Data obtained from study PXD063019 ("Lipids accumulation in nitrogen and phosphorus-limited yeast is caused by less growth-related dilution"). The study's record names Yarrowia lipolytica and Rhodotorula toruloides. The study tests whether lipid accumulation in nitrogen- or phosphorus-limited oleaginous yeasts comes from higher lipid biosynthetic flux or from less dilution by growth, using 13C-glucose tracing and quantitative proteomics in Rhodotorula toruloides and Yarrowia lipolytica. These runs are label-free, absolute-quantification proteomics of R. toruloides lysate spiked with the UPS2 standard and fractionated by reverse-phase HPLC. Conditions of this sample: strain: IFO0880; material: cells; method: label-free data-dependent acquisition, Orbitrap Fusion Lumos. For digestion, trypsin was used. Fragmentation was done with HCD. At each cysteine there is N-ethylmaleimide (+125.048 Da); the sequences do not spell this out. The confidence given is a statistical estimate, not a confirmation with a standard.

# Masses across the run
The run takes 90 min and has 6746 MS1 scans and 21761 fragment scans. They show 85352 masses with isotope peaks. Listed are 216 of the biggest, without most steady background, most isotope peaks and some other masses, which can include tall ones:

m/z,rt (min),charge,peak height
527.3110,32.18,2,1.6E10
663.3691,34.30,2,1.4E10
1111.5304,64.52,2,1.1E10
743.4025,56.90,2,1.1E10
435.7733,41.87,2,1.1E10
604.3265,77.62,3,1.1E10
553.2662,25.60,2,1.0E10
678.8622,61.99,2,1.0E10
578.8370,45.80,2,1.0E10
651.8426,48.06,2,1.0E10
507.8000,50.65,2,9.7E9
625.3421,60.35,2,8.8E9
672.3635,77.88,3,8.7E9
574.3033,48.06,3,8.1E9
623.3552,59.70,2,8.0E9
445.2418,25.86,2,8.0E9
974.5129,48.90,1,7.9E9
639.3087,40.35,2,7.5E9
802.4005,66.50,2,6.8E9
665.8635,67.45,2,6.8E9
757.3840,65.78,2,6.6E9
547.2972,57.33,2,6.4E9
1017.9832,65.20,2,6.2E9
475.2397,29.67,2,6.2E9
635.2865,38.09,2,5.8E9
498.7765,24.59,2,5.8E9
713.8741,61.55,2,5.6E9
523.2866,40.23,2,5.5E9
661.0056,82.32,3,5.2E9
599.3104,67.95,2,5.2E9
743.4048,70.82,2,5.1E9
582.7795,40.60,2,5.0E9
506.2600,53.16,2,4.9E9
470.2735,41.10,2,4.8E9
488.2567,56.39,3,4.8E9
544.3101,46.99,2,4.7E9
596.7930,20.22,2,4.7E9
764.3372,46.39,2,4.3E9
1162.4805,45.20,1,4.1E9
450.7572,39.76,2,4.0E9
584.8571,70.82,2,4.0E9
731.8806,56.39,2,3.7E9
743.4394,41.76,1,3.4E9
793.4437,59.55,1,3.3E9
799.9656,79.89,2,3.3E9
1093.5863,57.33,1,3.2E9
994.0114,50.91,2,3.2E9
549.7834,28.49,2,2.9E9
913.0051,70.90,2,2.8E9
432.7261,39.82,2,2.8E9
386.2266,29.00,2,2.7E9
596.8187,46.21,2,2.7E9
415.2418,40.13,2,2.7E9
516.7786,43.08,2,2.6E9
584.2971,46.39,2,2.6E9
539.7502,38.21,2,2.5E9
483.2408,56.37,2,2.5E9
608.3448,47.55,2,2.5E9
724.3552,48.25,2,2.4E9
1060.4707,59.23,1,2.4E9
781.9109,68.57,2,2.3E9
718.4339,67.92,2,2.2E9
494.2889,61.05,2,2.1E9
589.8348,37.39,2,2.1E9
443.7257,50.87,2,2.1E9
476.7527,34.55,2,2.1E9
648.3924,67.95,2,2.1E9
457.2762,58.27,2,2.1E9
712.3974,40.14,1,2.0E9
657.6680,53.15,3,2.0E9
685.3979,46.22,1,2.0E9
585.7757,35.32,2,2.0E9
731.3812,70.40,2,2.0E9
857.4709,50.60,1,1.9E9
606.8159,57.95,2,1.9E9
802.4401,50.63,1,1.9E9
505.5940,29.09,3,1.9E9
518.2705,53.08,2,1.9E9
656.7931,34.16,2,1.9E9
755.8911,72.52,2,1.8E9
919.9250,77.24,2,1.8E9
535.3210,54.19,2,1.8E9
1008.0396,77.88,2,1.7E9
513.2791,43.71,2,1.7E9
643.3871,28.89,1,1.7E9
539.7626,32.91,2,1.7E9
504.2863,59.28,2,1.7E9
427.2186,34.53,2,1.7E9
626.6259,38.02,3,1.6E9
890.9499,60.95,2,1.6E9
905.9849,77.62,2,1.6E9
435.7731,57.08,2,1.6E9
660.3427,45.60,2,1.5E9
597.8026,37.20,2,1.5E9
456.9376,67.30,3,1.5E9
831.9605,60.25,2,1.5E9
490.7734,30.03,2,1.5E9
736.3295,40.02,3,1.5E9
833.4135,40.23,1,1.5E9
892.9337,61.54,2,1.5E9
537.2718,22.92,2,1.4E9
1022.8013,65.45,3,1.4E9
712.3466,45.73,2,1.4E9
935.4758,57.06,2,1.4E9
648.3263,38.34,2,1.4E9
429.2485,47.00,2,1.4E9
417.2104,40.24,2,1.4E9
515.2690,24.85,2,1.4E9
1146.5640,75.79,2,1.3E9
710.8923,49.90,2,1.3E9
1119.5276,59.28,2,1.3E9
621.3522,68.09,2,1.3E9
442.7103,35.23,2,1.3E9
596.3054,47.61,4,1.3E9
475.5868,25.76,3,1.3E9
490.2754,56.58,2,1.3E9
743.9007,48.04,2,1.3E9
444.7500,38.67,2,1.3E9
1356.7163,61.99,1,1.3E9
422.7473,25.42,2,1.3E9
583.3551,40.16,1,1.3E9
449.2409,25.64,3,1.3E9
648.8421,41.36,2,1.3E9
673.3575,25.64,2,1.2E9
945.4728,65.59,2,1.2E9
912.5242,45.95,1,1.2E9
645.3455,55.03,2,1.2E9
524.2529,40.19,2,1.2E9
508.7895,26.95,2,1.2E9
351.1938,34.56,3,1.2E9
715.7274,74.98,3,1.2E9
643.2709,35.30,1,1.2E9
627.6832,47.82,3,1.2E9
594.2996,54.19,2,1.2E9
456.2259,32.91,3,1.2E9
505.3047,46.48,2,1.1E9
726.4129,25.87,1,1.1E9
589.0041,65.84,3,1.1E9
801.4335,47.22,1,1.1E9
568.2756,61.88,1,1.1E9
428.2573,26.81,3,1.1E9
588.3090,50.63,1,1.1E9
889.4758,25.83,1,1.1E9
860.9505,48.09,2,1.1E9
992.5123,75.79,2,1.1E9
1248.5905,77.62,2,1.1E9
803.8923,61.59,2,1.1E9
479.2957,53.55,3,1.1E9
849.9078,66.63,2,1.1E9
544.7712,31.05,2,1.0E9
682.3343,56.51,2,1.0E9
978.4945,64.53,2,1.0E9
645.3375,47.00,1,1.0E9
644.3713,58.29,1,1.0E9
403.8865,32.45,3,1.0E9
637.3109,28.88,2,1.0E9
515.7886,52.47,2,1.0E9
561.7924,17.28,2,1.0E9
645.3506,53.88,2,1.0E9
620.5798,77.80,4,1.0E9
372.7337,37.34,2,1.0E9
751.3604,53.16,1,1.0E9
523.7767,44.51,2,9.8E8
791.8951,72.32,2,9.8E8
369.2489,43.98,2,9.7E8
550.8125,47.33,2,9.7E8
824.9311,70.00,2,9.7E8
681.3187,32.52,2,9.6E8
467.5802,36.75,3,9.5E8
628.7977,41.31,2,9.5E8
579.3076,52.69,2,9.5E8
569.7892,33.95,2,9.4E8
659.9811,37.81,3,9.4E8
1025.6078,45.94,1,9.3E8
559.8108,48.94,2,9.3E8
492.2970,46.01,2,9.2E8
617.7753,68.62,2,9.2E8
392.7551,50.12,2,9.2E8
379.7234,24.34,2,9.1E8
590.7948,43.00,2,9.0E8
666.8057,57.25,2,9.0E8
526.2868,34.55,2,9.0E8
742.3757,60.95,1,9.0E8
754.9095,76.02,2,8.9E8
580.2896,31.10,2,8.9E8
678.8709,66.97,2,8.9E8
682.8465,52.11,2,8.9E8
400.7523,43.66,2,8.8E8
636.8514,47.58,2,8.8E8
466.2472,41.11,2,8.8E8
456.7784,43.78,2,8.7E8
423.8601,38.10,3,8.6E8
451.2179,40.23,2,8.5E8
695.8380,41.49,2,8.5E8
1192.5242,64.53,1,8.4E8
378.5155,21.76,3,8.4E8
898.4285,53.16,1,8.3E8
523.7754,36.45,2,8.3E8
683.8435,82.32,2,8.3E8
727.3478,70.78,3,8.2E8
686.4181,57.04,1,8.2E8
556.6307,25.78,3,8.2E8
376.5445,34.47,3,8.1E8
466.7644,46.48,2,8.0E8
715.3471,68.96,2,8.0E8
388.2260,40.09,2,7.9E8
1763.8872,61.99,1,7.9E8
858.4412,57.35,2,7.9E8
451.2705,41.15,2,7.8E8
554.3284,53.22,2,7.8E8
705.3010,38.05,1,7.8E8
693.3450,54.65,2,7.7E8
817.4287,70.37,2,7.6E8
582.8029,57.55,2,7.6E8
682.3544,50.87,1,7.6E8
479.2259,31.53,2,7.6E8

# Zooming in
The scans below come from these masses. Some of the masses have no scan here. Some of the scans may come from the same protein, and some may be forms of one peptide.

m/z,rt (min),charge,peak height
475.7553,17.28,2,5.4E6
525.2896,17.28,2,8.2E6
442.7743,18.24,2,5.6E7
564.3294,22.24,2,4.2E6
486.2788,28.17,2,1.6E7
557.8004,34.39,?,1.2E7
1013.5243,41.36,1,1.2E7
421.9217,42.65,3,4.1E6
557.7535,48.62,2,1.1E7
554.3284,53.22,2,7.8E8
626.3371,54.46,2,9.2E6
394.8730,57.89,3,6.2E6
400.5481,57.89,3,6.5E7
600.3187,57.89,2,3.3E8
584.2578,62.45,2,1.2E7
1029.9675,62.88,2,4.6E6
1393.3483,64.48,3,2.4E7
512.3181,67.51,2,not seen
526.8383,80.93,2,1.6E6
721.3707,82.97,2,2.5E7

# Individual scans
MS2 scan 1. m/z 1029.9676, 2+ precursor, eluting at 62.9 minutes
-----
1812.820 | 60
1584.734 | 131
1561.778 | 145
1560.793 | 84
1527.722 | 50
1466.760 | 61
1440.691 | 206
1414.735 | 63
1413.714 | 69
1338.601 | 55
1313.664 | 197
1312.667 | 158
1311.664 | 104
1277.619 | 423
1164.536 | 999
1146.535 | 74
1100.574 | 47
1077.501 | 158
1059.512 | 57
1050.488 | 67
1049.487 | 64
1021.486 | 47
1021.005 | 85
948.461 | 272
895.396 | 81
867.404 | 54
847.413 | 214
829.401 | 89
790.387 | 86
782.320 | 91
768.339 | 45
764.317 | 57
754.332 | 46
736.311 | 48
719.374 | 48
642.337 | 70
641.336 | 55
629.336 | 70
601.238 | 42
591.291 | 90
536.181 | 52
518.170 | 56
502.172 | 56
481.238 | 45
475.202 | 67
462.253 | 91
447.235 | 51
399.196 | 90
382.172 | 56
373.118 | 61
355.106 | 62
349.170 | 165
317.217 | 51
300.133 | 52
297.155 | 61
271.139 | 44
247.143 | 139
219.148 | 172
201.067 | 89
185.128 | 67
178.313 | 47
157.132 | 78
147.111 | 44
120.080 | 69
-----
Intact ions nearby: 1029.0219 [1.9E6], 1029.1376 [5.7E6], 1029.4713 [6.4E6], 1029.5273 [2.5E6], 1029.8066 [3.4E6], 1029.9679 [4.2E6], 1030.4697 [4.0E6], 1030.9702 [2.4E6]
Rank 1: VFCGSYISETGAQEISDK, very strong, 99%
Peaks accounted for:
mz,ion
120.080,immonium F
147.111,y1
219.148,a2
247.143,b2
349.170,y3
355.106,internal CGS-H2O
373.118,internal CGS
462.253,y4
475.202,b3
536.181,internal CGSY
591.291,y5
601.238,b5-H2O
764.317,b6-H2O
782.320,b6
790.387,y7
829.401,y8-H2O
847.413,y8
867.404,a7
895.396,b7
948.461,y9
1059.512,y10-H2O
1077.501,y10
1146.535,y11-H2O
1164.536,y11
1277.619,y12
1440.691,y13
1527.722,y14
1584.734,y15
1812.820,y16

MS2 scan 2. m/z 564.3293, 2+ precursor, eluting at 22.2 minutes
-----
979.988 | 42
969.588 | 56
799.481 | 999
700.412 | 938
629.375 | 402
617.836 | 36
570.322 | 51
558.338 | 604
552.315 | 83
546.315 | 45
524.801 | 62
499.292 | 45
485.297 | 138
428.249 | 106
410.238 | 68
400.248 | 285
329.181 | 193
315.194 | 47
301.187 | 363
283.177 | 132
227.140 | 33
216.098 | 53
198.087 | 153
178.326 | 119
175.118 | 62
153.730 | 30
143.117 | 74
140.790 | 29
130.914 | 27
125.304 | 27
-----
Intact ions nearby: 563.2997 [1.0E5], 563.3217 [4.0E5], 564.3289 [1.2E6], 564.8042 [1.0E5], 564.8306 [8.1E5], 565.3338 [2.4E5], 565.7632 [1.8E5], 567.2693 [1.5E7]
Rank 1: GTGIVAAPASKR, very strong, 99%
Peaks accounted for:
mz,ion
175.118,y1
198.087,b3-H2O
216.098,b3
301.187,a4
315.194,y6^2
329.181,b4
400.248,y8^2
410.238,b5-H2O
428.249,b5
485.297,y10^2
499.292,b6
552.315,b7-H2O
558.338,y5
570.322,b7
629.375,y6
700.412,y7
799.481,y8
969.588,y10

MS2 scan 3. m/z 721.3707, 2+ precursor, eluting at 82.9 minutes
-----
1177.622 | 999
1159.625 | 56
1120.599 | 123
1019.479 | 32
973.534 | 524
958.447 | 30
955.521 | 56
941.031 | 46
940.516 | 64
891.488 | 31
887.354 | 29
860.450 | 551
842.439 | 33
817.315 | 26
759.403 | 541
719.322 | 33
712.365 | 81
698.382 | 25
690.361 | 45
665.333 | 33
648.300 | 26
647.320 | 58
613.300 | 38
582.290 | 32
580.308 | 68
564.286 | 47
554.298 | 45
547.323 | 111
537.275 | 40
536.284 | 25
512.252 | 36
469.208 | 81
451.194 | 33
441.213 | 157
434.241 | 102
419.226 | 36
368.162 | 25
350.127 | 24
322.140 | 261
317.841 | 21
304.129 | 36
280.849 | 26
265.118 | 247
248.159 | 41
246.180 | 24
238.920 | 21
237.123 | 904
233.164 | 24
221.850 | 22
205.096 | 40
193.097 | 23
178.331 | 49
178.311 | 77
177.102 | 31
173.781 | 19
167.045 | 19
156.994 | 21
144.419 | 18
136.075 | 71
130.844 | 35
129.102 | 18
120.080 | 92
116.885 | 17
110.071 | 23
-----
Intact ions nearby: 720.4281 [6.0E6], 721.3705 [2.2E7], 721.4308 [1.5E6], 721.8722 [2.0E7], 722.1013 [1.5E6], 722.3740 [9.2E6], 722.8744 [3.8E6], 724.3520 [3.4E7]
Rank 1: TYGFLTPDLWTK, very strong, 99%
Peaks accounted for:
mz,ion
120.080,immonium F
129.102,y1-H2O
136.075,immonium Y
177.102,internal GF-CO
205.096,internal GF
237.123,a2
248.159,y2
265.118,b2
304.129,b3-H2O
322.140,b3
368.162,internal YGF
419.226,internal GFLT
434.241,y3
441.213,a4
451.194,b4-H2O
469.208,b4
512.252,internal PDLW
547.323,y4
554.298,a5
564.286,b5-H2O
580.308,y10-H2O^2
582.290,b5
613.300,internal PDLWT
665.333,b6-H2O
712.365,precursor-H2O^2
759.403,y6
842.439,y7-H2O
860.450,y7
955.521,y8-H2O
973.534,y8
1120.599,y9
1177.622,y10

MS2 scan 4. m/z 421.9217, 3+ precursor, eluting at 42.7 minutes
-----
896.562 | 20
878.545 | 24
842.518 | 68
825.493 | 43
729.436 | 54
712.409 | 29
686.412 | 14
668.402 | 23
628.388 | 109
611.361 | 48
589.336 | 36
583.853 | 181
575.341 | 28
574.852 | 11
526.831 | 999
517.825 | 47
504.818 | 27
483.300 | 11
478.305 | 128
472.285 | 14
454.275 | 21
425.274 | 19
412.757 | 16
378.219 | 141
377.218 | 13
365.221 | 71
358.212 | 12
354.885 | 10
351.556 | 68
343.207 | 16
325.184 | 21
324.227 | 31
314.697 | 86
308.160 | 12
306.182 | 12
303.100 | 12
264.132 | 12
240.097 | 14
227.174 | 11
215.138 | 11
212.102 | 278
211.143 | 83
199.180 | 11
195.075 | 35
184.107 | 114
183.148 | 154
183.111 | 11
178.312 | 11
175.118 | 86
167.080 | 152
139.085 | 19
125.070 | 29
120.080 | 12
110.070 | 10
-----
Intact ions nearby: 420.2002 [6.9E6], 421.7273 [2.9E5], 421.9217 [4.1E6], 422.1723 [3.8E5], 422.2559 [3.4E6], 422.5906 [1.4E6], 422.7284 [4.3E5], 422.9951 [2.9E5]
Rank 1: PNPILTPSIRR, very strong, 99%
Peaks accounted for:
mz,ion
175.118,y1
183.148,internal PI-CO
184.107,a2
195.075,b2-NH3
199.180,internal IL-CO
211.143,internal PI
212.102,b2
215.138,internal LT
227.174,internal IL
306.182,y5-NH3^2
314.697,y5^2
324.227,internal PIL
325.184,internal NPI
351.556,y9^3
365.221,y6^2
412.757,y7-H2O^2
425.274,internal PILT
454.275,internal PSIR
478.305,y8^2
517.825,y9-H2O^2
526.831,y9^2
574.852,y10-H2O^2
575.341,y10-NH3^2
583.853,y10^2
611.361,y5-NH3
628.388,y5
712.409,y6-NH3
729.436,y6
825.493,y7-NH3
842.518,y7

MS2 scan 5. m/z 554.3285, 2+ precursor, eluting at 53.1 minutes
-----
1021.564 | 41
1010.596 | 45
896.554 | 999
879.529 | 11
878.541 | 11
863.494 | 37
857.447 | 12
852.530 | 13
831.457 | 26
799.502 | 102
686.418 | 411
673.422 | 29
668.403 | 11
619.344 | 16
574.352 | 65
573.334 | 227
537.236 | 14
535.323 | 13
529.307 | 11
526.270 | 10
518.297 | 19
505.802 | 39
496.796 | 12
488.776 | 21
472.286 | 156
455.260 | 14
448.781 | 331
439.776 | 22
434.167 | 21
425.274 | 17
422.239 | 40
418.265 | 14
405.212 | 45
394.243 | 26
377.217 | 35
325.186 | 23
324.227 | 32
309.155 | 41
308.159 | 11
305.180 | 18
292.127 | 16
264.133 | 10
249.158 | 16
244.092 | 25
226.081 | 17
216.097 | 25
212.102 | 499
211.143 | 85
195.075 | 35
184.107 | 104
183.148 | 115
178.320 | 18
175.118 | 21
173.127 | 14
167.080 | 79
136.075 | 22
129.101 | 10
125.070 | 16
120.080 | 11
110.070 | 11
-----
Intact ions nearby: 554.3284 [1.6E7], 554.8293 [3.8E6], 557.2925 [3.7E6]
Against scan 4, this peptide measures about 156.10 Da lighter. Shared peaks include scan 4's b2 and y1. Shifted by that mass, divided by the ion's charge: scan 4's y5 to 472.286 (y4 here), y6 to 573.334 (y5 here), y7 to 686.418 (y6 here), y9^2 to 448.781 (y8^2 here), y10^2 to 505.802 (y9^2 here).
Rank 1: PNPILTPSIR, very strong, 99%
Peaks accounted for:
mz,ion
175.118,y1
183.148,internal PI-CO
184.107,a2
195.075,b2-NH3
211.143,internal PI
212.102,b2
292.127,b3-NH3
309.155,b3
324.227,internal PIL
325.186,internal NPI
394.243,a4
405.212,b4-NH3
422.239,b4
425.274,internal PILT
439.776,y8-H2O^2
448.781,y8^2
455.260,y4-NH3
472.286,y4
496.796,y9-H2O^2
505.802,y9^2
518.297,b5-NH3
535.323,b5
573.334,y5
619.344,b6-NH3
668.403,y6-H2O
686.418,y6
799.502,y7
878.541,y8-H2O
879.529,y8-NH3
896.554,y8
1010.596,y9

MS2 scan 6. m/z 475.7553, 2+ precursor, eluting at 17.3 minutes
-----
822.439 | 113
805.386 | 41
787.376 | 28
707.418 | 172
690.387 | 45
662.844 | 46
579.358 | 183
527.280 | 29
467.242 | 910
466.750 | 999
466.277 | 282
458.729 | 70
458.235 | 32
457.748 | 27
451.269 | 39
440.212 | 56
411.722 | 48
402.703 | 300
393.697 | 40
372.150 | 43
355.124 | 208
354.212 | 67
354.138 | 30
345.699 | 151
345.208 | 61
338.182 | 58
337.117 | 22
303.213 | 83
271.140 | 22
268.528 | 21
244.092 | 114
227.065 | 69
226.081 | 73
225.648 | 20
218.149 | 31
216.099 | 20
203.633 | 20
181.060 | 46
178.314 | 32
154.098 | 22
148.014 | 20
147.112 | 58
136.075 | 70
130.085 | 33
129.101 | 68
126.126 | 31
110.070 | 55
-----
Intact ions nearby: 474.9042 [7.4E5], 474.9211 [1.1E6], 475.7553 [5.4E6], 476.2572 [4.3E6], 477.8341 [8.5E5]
Rank 1: QDQIYRK, very strong, 99%
Peaks accounted for:
mz,ion
129.101,y1-H2O
130.085,y1-NH3
136.075,immonium Y
147.112,y1
216.099,a2
226.081,b2-H2O
227.065,b2-NH3
244.092,b2
303.213,y2
345.699,y5-NH3^2
354.138,b3-H2O
354.212,y5^2
355.124,b3-NH3
372.150,b3
393.697,b6-H2O^2
402.703,b6^2
411.722,y6^2
466.277,y3
466.750,precursor-H2O^2
467.242,precursor-NH3^2
579.358,y4
690.387,y5-NH3
707.418,y5
787.376,b6-NH3
822.439,y6

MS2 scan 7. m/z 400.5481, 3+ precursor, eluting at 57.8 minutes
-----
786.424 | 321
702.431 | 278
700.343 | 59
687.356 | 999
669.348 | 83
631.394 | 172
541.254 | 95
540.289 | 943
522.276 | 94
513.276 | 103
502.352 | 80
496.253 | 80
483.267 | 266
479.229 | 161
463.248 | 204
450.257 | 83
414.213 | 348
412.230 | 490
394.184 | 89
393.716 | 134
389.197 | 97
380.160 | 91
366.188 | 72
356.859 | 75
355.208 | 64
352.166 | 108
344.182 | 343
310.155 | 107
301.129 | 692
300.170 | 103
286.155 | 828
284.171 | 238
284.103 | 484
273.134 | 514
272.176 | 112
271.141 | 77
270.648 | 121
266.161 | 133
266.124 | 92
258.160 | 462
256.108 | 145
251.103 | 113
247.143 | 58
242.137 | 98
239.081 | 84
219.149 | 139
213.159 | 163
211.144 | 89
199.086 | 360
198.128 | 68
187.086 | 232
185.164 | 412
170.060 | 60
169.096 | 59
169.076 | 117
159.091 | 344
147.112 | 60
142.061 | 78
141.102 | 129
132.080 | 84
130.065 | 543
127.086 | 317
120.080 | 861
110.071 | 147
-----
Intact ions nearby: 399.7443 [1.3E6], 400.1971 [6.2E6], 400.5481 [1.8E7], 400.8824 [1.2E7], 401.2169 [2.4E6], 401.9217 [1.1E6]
Rank 1: NWLVFGAGAHK, very strong, 99%
Peaks accounted for:
mz,ion
110.071,immonium H
120.080,immonium F
147.112,y1
159.091,immonium W
185.164,internal LV-CO
213.159,internal LV
219.149,internal VF-CO
242.137,y5^2
247.143,internal VF
266.124,internal GAH
266.161,y2-H2O
270.648,y6^2
272.176,internal WL-CO
273.134,a2
284.103,b2-NH3
284.171,y2
300.170,internal WL
301.129,b2
344.182,y7^2
355.208,y3
393.716,y8^2
412.230,y4
414.213,b3
450.257,y9^2
483.267,y5
496.253,b4-NH3
540.289,y6
687.356,y7
700.343,b6-NH3
786.424,y8

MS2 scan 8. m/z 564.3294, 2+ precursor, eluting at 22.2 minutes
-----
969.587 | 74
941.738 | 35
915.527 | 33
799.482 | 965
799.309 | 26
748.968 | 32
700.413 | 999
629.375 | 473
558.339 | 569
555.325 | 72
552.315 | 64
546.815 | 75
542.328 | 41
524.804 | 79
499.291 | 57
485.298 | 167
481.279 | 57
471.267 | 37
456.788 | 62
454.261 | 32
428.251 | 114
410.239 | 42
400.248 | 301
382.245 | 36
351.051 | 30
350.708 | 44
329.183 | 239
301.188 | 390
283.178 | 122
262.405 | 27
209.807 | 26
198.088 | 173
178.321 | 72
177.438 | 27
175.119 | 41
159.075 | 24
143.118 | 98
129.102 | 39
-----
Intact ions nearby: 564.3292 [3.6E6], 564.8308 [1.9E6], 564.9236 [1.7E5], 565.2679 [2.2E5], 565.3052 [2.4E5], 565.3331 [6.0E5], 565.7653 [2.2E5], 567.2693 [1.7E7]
Same precursor as scan 2 and at about the same time. The peaks in common include that scan's y1, y5, y6, y7, y8, y8^2, y10 and y10^2.
Rank 1: GTGIVAAPASKR, very strong, 99%
Peaks accounted for:
mz,ion
159.075,b2
175.119,y1
198.088,b3-H2O
301.188,a4
329.183,b4
350.708,y7^2
400.248,y8^2
410.239,b5-H2O
428.251,b5
456.788,y9^2
481.279,b6-H2O
485.298,y10^2
499.291,b6
552.315,b7-H2O
555.325,precursor-H2O^2
558.339,y5
629.375,y6
700.413,y7
799.482,y8
969.587,y10

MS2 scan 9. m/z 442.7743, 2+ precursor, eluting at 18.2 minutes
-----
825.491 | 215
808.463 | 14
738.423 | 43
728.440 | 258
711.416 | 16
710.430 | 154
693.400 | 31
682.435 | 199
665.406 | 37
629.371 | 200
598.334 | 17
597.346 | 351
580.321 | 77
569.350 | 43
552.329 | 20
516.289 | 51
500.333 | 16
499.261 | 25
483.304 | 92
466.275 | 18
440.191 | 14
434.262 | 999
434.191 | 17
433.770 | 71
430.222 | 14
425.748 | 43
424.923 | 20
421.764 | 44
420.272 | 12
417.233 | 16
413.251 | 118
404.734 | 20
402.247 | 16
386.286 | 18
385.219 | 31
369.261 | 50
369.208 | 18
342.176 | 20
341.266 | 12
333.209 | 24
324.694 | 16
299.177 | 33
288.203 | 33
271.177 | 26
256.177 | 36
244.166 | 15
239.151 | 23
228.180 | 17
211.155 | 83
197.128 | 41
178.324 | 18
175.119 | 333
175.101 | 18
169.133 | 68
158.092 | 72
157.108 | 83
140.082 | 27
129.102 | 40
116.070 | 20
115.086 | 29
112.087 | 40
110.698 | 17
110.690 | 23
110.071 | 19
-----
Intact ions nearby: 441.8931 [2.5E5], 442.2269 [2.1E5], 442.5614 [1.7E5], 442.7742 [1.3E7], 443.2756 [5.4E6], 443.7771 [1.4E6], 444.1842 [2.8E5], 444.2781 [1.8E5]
Rank 1: RVINNIR, strong, 95%
Peaks accounted for:
mz,ion
112.087,immonium R-NH3
157.108,y1-H2O
158.092,y1-NH3
175.119,y1
228.180,a2
239.151,b2-NH3
256.177,b2
271.177,y2-NH3
288.203,y2
299.177,b5^2
341.266,a3
342.176,internal INN
369.261,b3
385.219,y3-NH3
402.247,y3
433.770,precursor-H2O^2
434.262,precursor-NH3^2
466.275,b4-NH3
483.304,b4
499.261,y4-NH3
516.289,y4
569.350,a5
580.321,b5-NH3
597.346,b5
629.371,y5
682.435,a6
693.400,b6-NH3
710.430,b6
711.416,y6-NH3
728.440,y6

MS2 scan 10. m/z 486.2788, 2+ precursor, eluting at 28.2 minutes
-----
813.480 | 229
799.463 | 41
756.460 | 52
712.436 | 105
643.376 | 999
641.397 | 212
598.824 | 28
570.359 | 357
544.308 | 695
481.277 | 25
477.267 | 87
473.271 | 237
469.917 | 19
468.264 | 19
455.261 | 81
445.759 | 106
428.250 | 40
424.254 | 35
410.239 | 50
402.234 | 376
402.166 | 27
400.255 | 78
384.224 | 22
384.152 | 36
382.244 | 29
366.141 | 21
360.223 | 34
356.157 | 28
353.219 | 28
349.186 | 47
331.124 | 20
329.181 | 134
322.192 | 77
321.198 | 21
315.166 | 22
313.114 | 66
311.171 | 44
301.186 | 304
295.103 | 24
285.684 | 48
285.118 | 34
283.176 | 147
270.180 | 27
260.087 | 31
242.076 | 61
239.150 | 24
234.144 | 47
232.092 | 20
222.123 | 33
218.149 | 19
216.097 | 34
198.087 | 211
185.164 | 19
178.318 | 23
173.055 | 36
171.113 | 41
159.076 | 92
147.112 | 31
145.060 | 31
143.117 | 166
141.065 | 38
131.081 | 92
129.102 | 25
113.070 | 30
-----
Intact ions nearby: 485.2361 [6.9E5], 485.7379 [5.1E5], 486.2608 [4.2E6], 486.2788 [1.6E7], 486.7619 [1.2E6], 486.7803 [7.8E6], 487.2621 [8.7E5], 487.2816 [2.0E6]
Compared with scan 2, the neutral mass is about 156.10 Da lighter. The peaks in common include that scan's b3, b4 and b5. Moved by the same mass, divided by the ion's charge: that scan's y5 to 402.234 (y4 here), y6 to 473.271 (y5 here), y7 to 544.308 (y6 here), y8 to 643.376 (y7 here), y8^2 to 322.192 (y7^2 here).
Rank 1: GTGIVAAPASK, very strong, 99%
Peaks accounted for:
mz,ion
129.102,y1-H2O
131.081,a2
141.065,b2-H2O
143.117,internal GI-CO
147.112,y1
159.076,b2
171.113,internal GI
198.087,b3-H2O
216.097,b3
234.144,y2
270.180,internal GIV
301.186,a4
311.171,b4-H2O
322.192,y7^2
329.181,b4
384.224,y4-H2O
400.255,a5
402.234,y4
410.239,b5-H2O
428.250,b5
455.261,y5-H2O
473.271,y5
481.277,b6-H2O
544.308,y6
643.376,y7
756.460,y8
813.480,y9

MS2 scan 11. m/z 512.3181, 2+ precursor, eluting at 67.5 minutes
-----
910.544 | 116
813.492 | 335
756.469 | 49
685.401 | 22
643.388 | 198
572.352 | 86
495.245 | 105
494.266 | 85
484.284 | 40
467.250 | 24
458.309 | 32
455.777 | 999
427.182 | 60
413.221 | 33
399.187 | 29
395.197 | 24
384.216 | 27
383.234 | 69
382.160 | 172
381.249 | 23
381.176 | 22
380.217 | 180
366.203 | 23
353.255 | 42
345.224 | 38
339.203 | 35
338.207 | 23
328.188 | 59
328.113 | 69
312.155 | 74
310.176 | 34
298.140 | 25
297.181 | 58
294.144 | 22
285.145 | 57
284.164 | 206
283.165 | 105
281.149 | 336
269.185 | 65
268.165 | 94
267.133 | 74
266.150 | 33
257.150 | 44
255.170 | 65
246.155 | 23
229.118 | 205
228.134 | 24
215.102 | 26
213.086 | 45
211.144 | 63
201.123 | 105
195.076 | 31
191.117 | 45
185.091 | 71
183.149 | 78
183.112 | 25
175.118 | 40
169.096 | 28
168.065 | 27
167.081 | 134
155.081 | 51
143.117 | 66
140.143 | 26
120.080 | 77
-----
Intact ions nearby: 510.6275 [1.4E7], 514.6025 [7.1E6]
Rank 1: LPGLANLVAR, very strong, 99%
Peaks accounted for:
mz,ion
175.118,y1
183.149,a2
211.144,b2
246.155,y2
268.165,b3
339.203,internal PGLA
345.224,y3
353.255,a4
381.249,b4
455.777,y9^2
458.309,y4
572.352,y5
643.388,y6
756.469,y7
813.492,y8
910.544,y9

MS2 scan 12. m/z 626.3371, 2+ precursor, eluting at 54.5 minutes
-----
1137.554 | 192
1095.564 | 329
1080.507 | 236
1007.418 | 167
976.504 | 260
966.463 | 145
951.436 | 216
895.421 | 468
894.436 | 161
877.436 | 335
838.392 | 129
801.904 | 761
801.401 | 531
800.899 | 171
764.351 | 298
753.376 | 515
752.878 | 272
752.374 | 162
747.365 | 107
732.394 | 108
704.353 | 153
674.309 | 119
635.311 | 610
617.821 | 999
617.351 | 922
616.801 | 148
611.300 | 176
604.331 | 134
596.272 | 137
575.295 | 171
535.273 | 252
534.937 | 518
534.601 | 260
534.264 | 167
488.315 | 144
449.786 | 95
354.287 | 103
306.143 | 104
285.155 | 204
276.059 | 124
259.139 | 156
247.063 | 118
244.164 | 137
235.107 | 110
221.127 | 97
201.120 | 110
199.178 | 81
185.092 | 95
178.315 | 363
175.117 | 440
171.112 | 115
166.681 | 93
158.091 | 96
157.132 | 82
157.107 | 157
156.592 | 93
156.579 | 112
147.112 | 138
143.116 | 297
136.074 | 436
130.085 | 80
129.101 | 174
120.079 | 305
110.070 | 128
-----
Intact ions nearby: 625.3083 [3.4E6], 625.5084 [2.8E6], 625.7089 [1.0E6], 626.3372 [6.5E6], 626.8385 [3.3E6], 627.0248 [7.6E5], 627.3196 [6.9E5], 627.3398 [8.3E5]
Rank 1: RSYLDELVTR, very strong, 99%
Peaks accounted for:
mz,ion
136.074,immonium Y
157.107,y1-H2O
158.091,y1-NH3
175.117,y1
259.139,y2-NH3
488.315,y4
617.351,y5
617.821,precursor-NH3^2
635.311,b5
732.394,y6
764.351,b6
877.436,b7
976.504,b8
1095.564,y9

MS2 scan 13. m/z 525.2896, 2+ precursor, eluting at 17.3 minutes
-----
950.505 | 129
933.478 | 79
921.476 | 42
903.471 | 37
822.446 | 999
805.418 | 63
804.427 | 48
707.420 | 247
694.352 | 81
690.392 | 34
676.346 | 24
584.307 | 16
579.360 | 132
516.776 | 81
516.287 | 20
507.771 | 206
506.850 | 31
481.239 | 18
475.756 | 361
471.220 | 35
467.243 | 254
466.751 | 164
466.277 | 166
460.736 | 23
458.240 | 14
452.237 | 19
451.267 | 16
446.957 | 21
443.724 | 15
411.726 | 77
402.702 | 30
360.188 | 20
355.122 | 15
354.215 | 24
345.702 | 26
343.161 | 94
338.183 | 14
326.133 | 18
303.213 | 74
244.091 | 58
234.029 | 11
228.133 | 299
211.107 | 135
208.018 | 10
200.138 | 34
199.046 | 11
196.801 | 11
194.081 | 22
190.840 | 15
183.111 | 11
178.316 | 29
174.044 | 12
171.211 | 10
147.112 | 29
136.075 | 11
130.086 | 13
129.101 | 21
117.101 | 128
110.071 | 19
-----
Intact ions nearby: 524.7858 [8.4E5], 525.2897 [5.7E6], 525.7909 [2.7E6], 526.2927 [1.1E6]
Relative to scan 6, the neutral mass is about 99.07 Da heavier. The two peak together, so the shorter may have broken off the longer in the ion source. Shared peaks include scan 6's y1, y2, y3, y4, y5, y5^2, y6 and y6^2. Moved by the same mass, divided by the ion's charge: scan 6's b2 to 343.161 (b3 here), b3 to 471.220 (b4 here), b6^2 to 452.237 (b7^2 here).
Rank 1: VQDQIYRK, very strong, 99%
Peaks accounted for:
mz,ion
129.101,y1-H2O
130.086,y1-NH3
136.075,immonium Y
147.112,y1
200.138,a2
211.107,b2-NH3
228.133,b2
244.091,internal QD
303.213,y2
326.133,b3-NH3
343.161,b3
345.702,y5-NH3^2
354.215,y5^2
411.726,y6^2
443.724,b7-NH3^2
452.237,b7^2
466.277,y3
466.751,y7-H2O^2
467.243,y7-NH3^2
471.220,b4
475.756,y7^2
516.287,precursor-H2O^2
516.776,precursor-NH3^2
579.360,y4
584.307,b5
690.392,y5-NH3
707.420,y5
805.418,y6-NH3
822.446,y6
903.471,b7
933.478,y7-NH3
950.505,y7

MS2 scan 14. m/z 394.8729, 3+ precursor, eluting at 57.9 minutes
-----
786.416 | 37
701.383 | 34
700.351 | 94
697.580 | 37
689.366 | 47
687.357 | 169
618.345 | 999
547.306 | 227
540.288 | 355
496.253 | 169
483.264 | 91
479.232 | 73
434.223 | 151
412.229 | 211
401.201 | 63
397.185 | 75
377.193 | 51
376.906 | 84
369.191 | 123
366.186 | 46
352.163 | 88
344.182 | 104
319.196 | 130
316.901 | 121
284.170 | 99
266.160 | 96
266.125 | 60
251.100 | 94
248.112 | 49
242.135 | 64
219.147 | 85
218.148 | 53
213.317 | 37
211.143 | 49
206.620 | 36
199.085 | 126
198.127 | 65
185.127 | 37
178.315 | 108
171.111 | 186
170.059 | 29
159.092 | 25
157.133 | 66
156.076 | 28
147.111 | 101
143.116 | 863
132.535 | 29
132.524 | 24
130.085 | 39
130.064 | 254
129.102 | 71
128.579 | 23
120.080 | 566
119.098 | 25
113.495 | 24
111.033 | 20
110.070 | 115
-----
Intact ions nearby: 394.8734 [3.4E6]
Against scan 7, the neutral mass is about 17.03 Da lighter. Recurring here: scan 7's y2, y4, y5, y5^2, y6, y7, y7^2 and y8. Shifted by that mass: that scan's b3 to 397.185.
Rank 1: N[Ammonia-loss]WLVFGAGAHK, moderate, 70%
Peaks accounted for:
mz,ion
110.070,immonium H
120.080,immonium F
129.102,y1-H2O
130.085,y1-NH3
147.111,y1
159.092,immonium W
206.620,y4^2
242.135,y5^2
266.125,internal GAH
266.160,y2-H2O
284.170,y2
344.182,y7^2
369.191,a3
397.185,b3
412.229,y4
479.232,b4-NH3
483.264,y5
496.253,b4
540.288,y6
687.357,y7
700.351,b6
786.416,y8

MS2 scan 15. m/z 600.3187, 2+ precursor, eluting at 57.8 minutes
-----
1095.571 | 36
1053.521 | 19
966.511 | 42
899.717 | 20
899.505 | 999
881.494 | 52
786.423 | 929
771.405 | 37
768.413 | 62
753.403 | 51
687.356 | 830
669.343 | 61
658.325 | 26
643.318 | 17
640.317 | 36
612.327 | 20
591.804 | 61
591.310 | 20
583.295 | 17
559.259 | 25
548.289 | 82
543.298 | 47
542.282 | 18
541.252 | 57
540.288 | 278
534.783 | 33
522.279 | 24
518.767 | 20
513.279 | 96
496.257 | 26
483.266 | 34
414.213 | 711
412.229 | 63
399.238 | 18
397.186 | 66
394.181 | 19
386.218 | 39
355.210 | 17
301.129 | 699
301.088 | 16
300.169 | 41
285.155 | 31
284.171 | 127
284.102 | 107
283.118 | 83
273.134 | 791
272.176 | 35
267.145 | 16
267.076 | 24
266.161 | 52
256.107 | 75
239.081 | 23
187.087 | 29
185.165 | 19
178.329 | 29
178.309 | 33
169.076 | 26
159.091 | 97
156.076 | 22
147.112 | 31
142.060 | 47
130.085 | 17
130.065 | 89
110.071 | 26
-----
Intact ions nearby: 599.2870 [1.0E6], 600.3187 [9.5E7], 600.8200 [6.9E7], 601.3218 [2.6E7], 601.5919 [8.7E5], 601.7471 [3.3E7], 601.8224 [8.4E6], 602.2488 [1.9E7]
The same neutral mass as scan 7, in a different charge state and at about the same time. Shared peaks include scan 7's y1, y2, y3, y4, y5, y6, y7 and y8.
Rank 1: NWLVFGAGAHK, very strong, 99%
Peaks accounted for:
mz,ion
110.071,immonium H
130.085,y1-NH3
147.112,y1
159.091,immonium W
266.161,y2-H2O
267.145,y2-NH3
272.176,internal WL-CO
273.134,a2
283.118,b2-H2O
284.102,b2-NH3
284.171,y2
300.169,internal WL
301.129,b2
355.210,y3
386.218,a3
397.186,b3-NH3
399.238,internal WLV
412.229,y4
414.213,b3
483.266,y5
496.257,b4-NH3
513.279,b4
534.783,y10-NH3^2
540.288,y6
543.298,y10^2
591.310,precursor-H2O^2
591.804,precursor-NH3^2
643.318,b5-NH3
687.356,y7
786.423,y8
899.505,y9
1053.521,b10

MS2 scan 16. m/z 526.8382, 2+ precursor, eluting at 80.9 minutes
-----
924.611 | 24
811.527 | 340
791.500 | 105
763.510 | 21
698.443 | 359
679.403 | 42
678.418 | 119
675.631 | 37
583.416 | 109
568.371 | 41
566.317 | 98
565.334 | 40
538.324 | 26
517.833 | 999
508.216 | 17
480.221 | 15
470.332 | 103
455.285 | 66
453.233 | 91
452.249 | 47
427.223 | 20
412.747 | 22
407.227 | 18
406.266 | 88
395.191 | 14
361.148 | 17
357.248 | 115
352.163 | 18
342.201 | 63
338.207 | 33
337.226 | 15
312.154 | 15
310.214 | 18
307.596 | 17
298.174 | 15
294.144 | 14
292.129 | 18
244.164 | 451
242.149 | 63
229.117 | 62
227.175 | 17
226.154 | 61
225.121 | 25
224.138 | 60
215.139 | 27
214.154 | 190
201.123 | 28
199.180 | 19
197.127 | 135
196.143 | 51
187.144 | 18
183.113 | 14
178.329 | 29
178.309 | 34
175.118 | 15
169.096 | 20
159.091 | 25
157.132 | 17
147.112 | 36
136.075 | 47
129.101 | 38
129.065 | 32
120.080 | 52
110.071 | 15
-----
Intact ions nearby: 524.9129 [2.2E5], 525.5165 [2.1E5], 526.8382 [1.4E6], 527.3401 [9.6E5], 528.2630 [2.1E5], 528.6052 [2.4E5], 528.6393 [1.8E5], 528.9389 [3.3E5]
Rank 1: QIIDILLPK, very strong, 99%
Peaks accounted for:
mz,ion
129.101,y1-H2O
147.112,y1
199.180,internal II-CO
201.123,internal ID-CO
214.154,a2
224.138,b2-H2O
225.121,b2-NH3
226.154,y2-H2O
227.175,internal II
229.117,internal ID
242.149,b2
244.164,y2
337.226,b3-H2O
338.207,b3-NH3
342.201,internal IID
357.248,y3
406.266,y7^2
452.249,b4-H2O
453.233,b4-NH3
455.285,internal IIDI
470.332,y4
517.833,precursor-H2O^2
565.334,b5-H2O
566.317,b5-NH3
583.416,y5
678.418,b6-H2O
679.403,b6-NH3
698.443,y6
791.500,b7-H2O
811.527,y7
924.611,y8

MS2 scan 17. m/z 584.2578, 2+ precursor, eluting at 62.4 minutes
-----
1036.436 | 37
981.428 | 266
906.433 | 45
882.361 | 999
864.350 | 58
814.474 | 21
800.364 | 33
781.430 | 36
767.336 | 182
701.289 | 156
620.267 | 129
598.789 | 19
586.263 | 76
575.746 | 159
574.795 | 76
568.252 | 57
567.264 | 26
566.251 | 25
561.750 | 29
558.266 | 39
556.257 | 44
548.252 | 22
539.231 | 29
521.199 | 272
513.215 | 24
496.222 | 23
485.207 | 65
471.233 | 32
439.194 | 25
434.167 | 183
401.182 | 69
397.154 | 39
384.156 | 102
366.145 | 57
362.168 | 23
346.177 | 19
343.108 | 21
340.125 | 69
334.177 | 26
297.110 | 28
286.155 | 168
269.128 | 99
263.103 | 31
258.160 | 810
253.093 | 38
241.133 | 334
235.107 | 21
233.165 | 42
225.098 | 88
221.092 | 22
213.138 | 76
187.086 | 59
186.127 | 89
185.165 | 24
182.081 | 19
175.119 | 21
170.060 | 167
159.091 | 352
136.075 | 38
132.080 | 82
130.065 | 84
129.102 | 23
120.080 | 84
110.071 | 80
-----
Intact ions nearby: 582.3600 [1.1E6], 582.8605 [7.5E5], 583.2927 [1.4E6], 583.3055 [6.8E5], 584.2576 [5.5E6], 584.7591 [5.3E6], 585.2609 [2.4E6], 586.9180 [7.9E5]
Rank 1: WVDFVSHDY, very strong, 99%
Peaks accounted for:
mz,ion
110.071,immonium H
120.080,immonium F
136.075,immonium Y
159.091,immonium W
182.081,y1
225.098,internal SH
235.107,internal DF-CO
253.093,internal HD
258.160,a2
263.103,internal DF
286.155,b2
297.110,y2
334.177,internal FVS
340.125,internal SHD
362.168,internal VDF
401.182,b3
434.167,y3
439.194,internal VSHD
471.233,internal FVSH
521.199,y4
548.252,b4
575.746,precursor-NH3^2
620.267,y5
767.336,y6
864.350,y7-H2O
882.361,y7
981.428,y8

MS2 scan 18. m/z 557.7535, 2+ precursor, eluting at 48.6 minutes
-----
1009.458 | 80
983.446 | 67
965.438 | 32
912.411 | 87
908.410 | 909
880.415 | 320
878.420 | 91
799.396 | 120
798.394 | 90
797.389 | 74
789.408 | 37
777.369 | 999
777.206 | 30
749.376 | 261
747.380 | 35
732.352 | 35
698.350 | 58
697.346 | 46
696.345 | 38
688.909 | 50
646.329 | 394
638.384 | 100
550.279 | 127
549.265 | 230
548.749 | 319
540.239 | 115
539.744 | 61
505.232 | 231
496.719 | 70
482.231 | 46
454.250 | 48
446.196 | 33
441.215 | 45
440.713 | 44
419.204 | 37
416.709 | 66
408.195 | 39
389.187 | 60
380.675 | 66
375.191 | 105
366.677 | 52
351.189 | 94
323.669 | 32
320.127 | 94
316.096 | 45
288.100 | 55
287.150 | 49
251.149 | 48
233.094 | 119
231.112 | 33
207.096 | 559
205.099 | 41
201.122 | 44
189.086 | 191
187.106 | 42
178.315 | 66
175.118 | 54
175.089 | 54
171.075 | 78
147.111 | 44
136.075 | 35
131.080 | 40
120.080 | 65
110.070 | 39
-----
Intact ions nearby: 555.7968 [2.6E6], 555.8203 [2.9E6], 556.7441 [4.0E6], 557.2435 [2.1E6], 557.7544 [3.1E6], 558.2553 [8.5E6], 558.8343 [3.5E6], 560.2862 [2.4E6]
Rank 1: FRDLNMMTS, strong, 95%
Peaks accounted for:
mz,ion
120.080,immonium F
189.086,y2-H2O
205.099,internal MT-CO
207.096,y2
233.094,internal MT
287.150,b2-NH3
320.127,y3-H2O
323.669,b5^2
380.675,b6-NH3^2
389.187,b6^2
419.204,b3
446.196,b7-NH3^2
496.719,b8-NH3^2
505.232,b8^2
548.749,precursor-H2O^2
646.329,b5
749.376,a6
777.369,b6
880.415,a7
908.410,b7
1009.458,b8

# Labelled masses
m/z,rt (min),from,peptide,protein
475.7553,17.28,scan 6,QDQIYRK,sterol 22-desaturase (A0A2S9ZWG3)
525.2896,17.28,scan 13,VQDQIYRK,sterol 22-desaturase (A0A2S9ZWG3)
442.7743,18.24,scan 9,RVINNIR,NADH dehydrogenase [ubiquinone] 1 alpha subcomplex subunit (A0A0K3CK36)
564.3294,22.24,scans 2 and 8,GTGIVAAPASKR,Small ribosomal subunit protein uS5 (A0A061AXW8)
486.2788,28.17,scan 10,GTGIVAAPASK,Small ribosomal subunit protein uS5 (A0A061AXW8)
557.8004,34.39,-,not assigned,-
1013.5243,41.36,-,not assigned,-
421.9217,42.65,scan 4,PNPILTPSIRR,NADH dehydrogenase [ubiquinone] 1 alpha subcomplex subunit (A0A0K3CK36)
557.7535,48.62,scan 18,FRDLNMMTS,sterol 22-desaturase (A0A2S9ZWG3)
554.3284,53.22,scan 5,PNPILTPSIR,NADH dehydrogenase [ubiquinone] 1 alpha subcomplex subunit (A0A0K3CK36)
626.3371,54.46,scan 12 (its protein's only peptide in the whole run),RSYLDELVTR,Uncharacterized protein (A0A0K3CNY3) (rests on one peptide)
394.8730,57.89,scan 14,N[Ammonia-loss]WLVFGAGAHK (uncertain),"sterol 22-desaturase (A0A2S9ZWG3), if the peptide is right"
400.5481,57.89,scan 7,NWLVFGAGAHK,sterol 22-desaturase (A0A2S9ZWG3)
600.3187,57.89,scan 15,NWLVFGAGAHK,sterol 22-desaturase (A0A2S9ZWG3)
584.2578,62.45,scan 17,WVDFVSHDY,NADH dehydrogenase [ubiquinone] 1 alpha subcomplex subunit (A0A0K3CK36)
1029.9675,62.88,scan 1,VFCGSYISETGAQEISDK,sterol 22-desaturase (A0A2S9ZWG3)
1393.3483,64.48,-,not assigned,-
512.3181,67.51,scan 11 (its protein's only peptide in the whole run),LPGLANLVAR,RHTO0S02e14554g1_1 (A0A061AIL2) (rests on one peptide)
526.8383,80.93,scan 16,QIIDILLPK,Small ribosomal subunit protein uS5 (A0A061AXW8)
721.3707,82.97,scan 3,TYGFLTPDLWTK,Small ribosomal subunit protein uS5 (A0A061AXW8)

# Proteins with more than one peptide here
- Scans 1, 6, 7, 13, 15 and 18: 5 peptides of sterol 22-desaturase (AAT19DRAFT_11716, A0A2S9ZWG3). These scans cover residues 172-179, 199-207, 210-227 and 445-455 of its 514 residues. Scan 14 may belong here too.
- Scans 2, 3, 8, 10 and 16: 4 peptides of Small ribosomal subunit protein uS5 (FGENESH: predicted gene_3.548, A0A061AXW8). These scans cover residues 70-78, 178-189 and 224-235 of its 258 residues.
- Scans 4, 5, 9 and 17: 4 peptides of NADH dehydrogenase [ubiquinone] 1 alpha subcomplex subunit (FGENESH: predicted gene_6.369, A0A0K3CK36). These scans cover residues 2-18 and 63-71 of its 141 residues.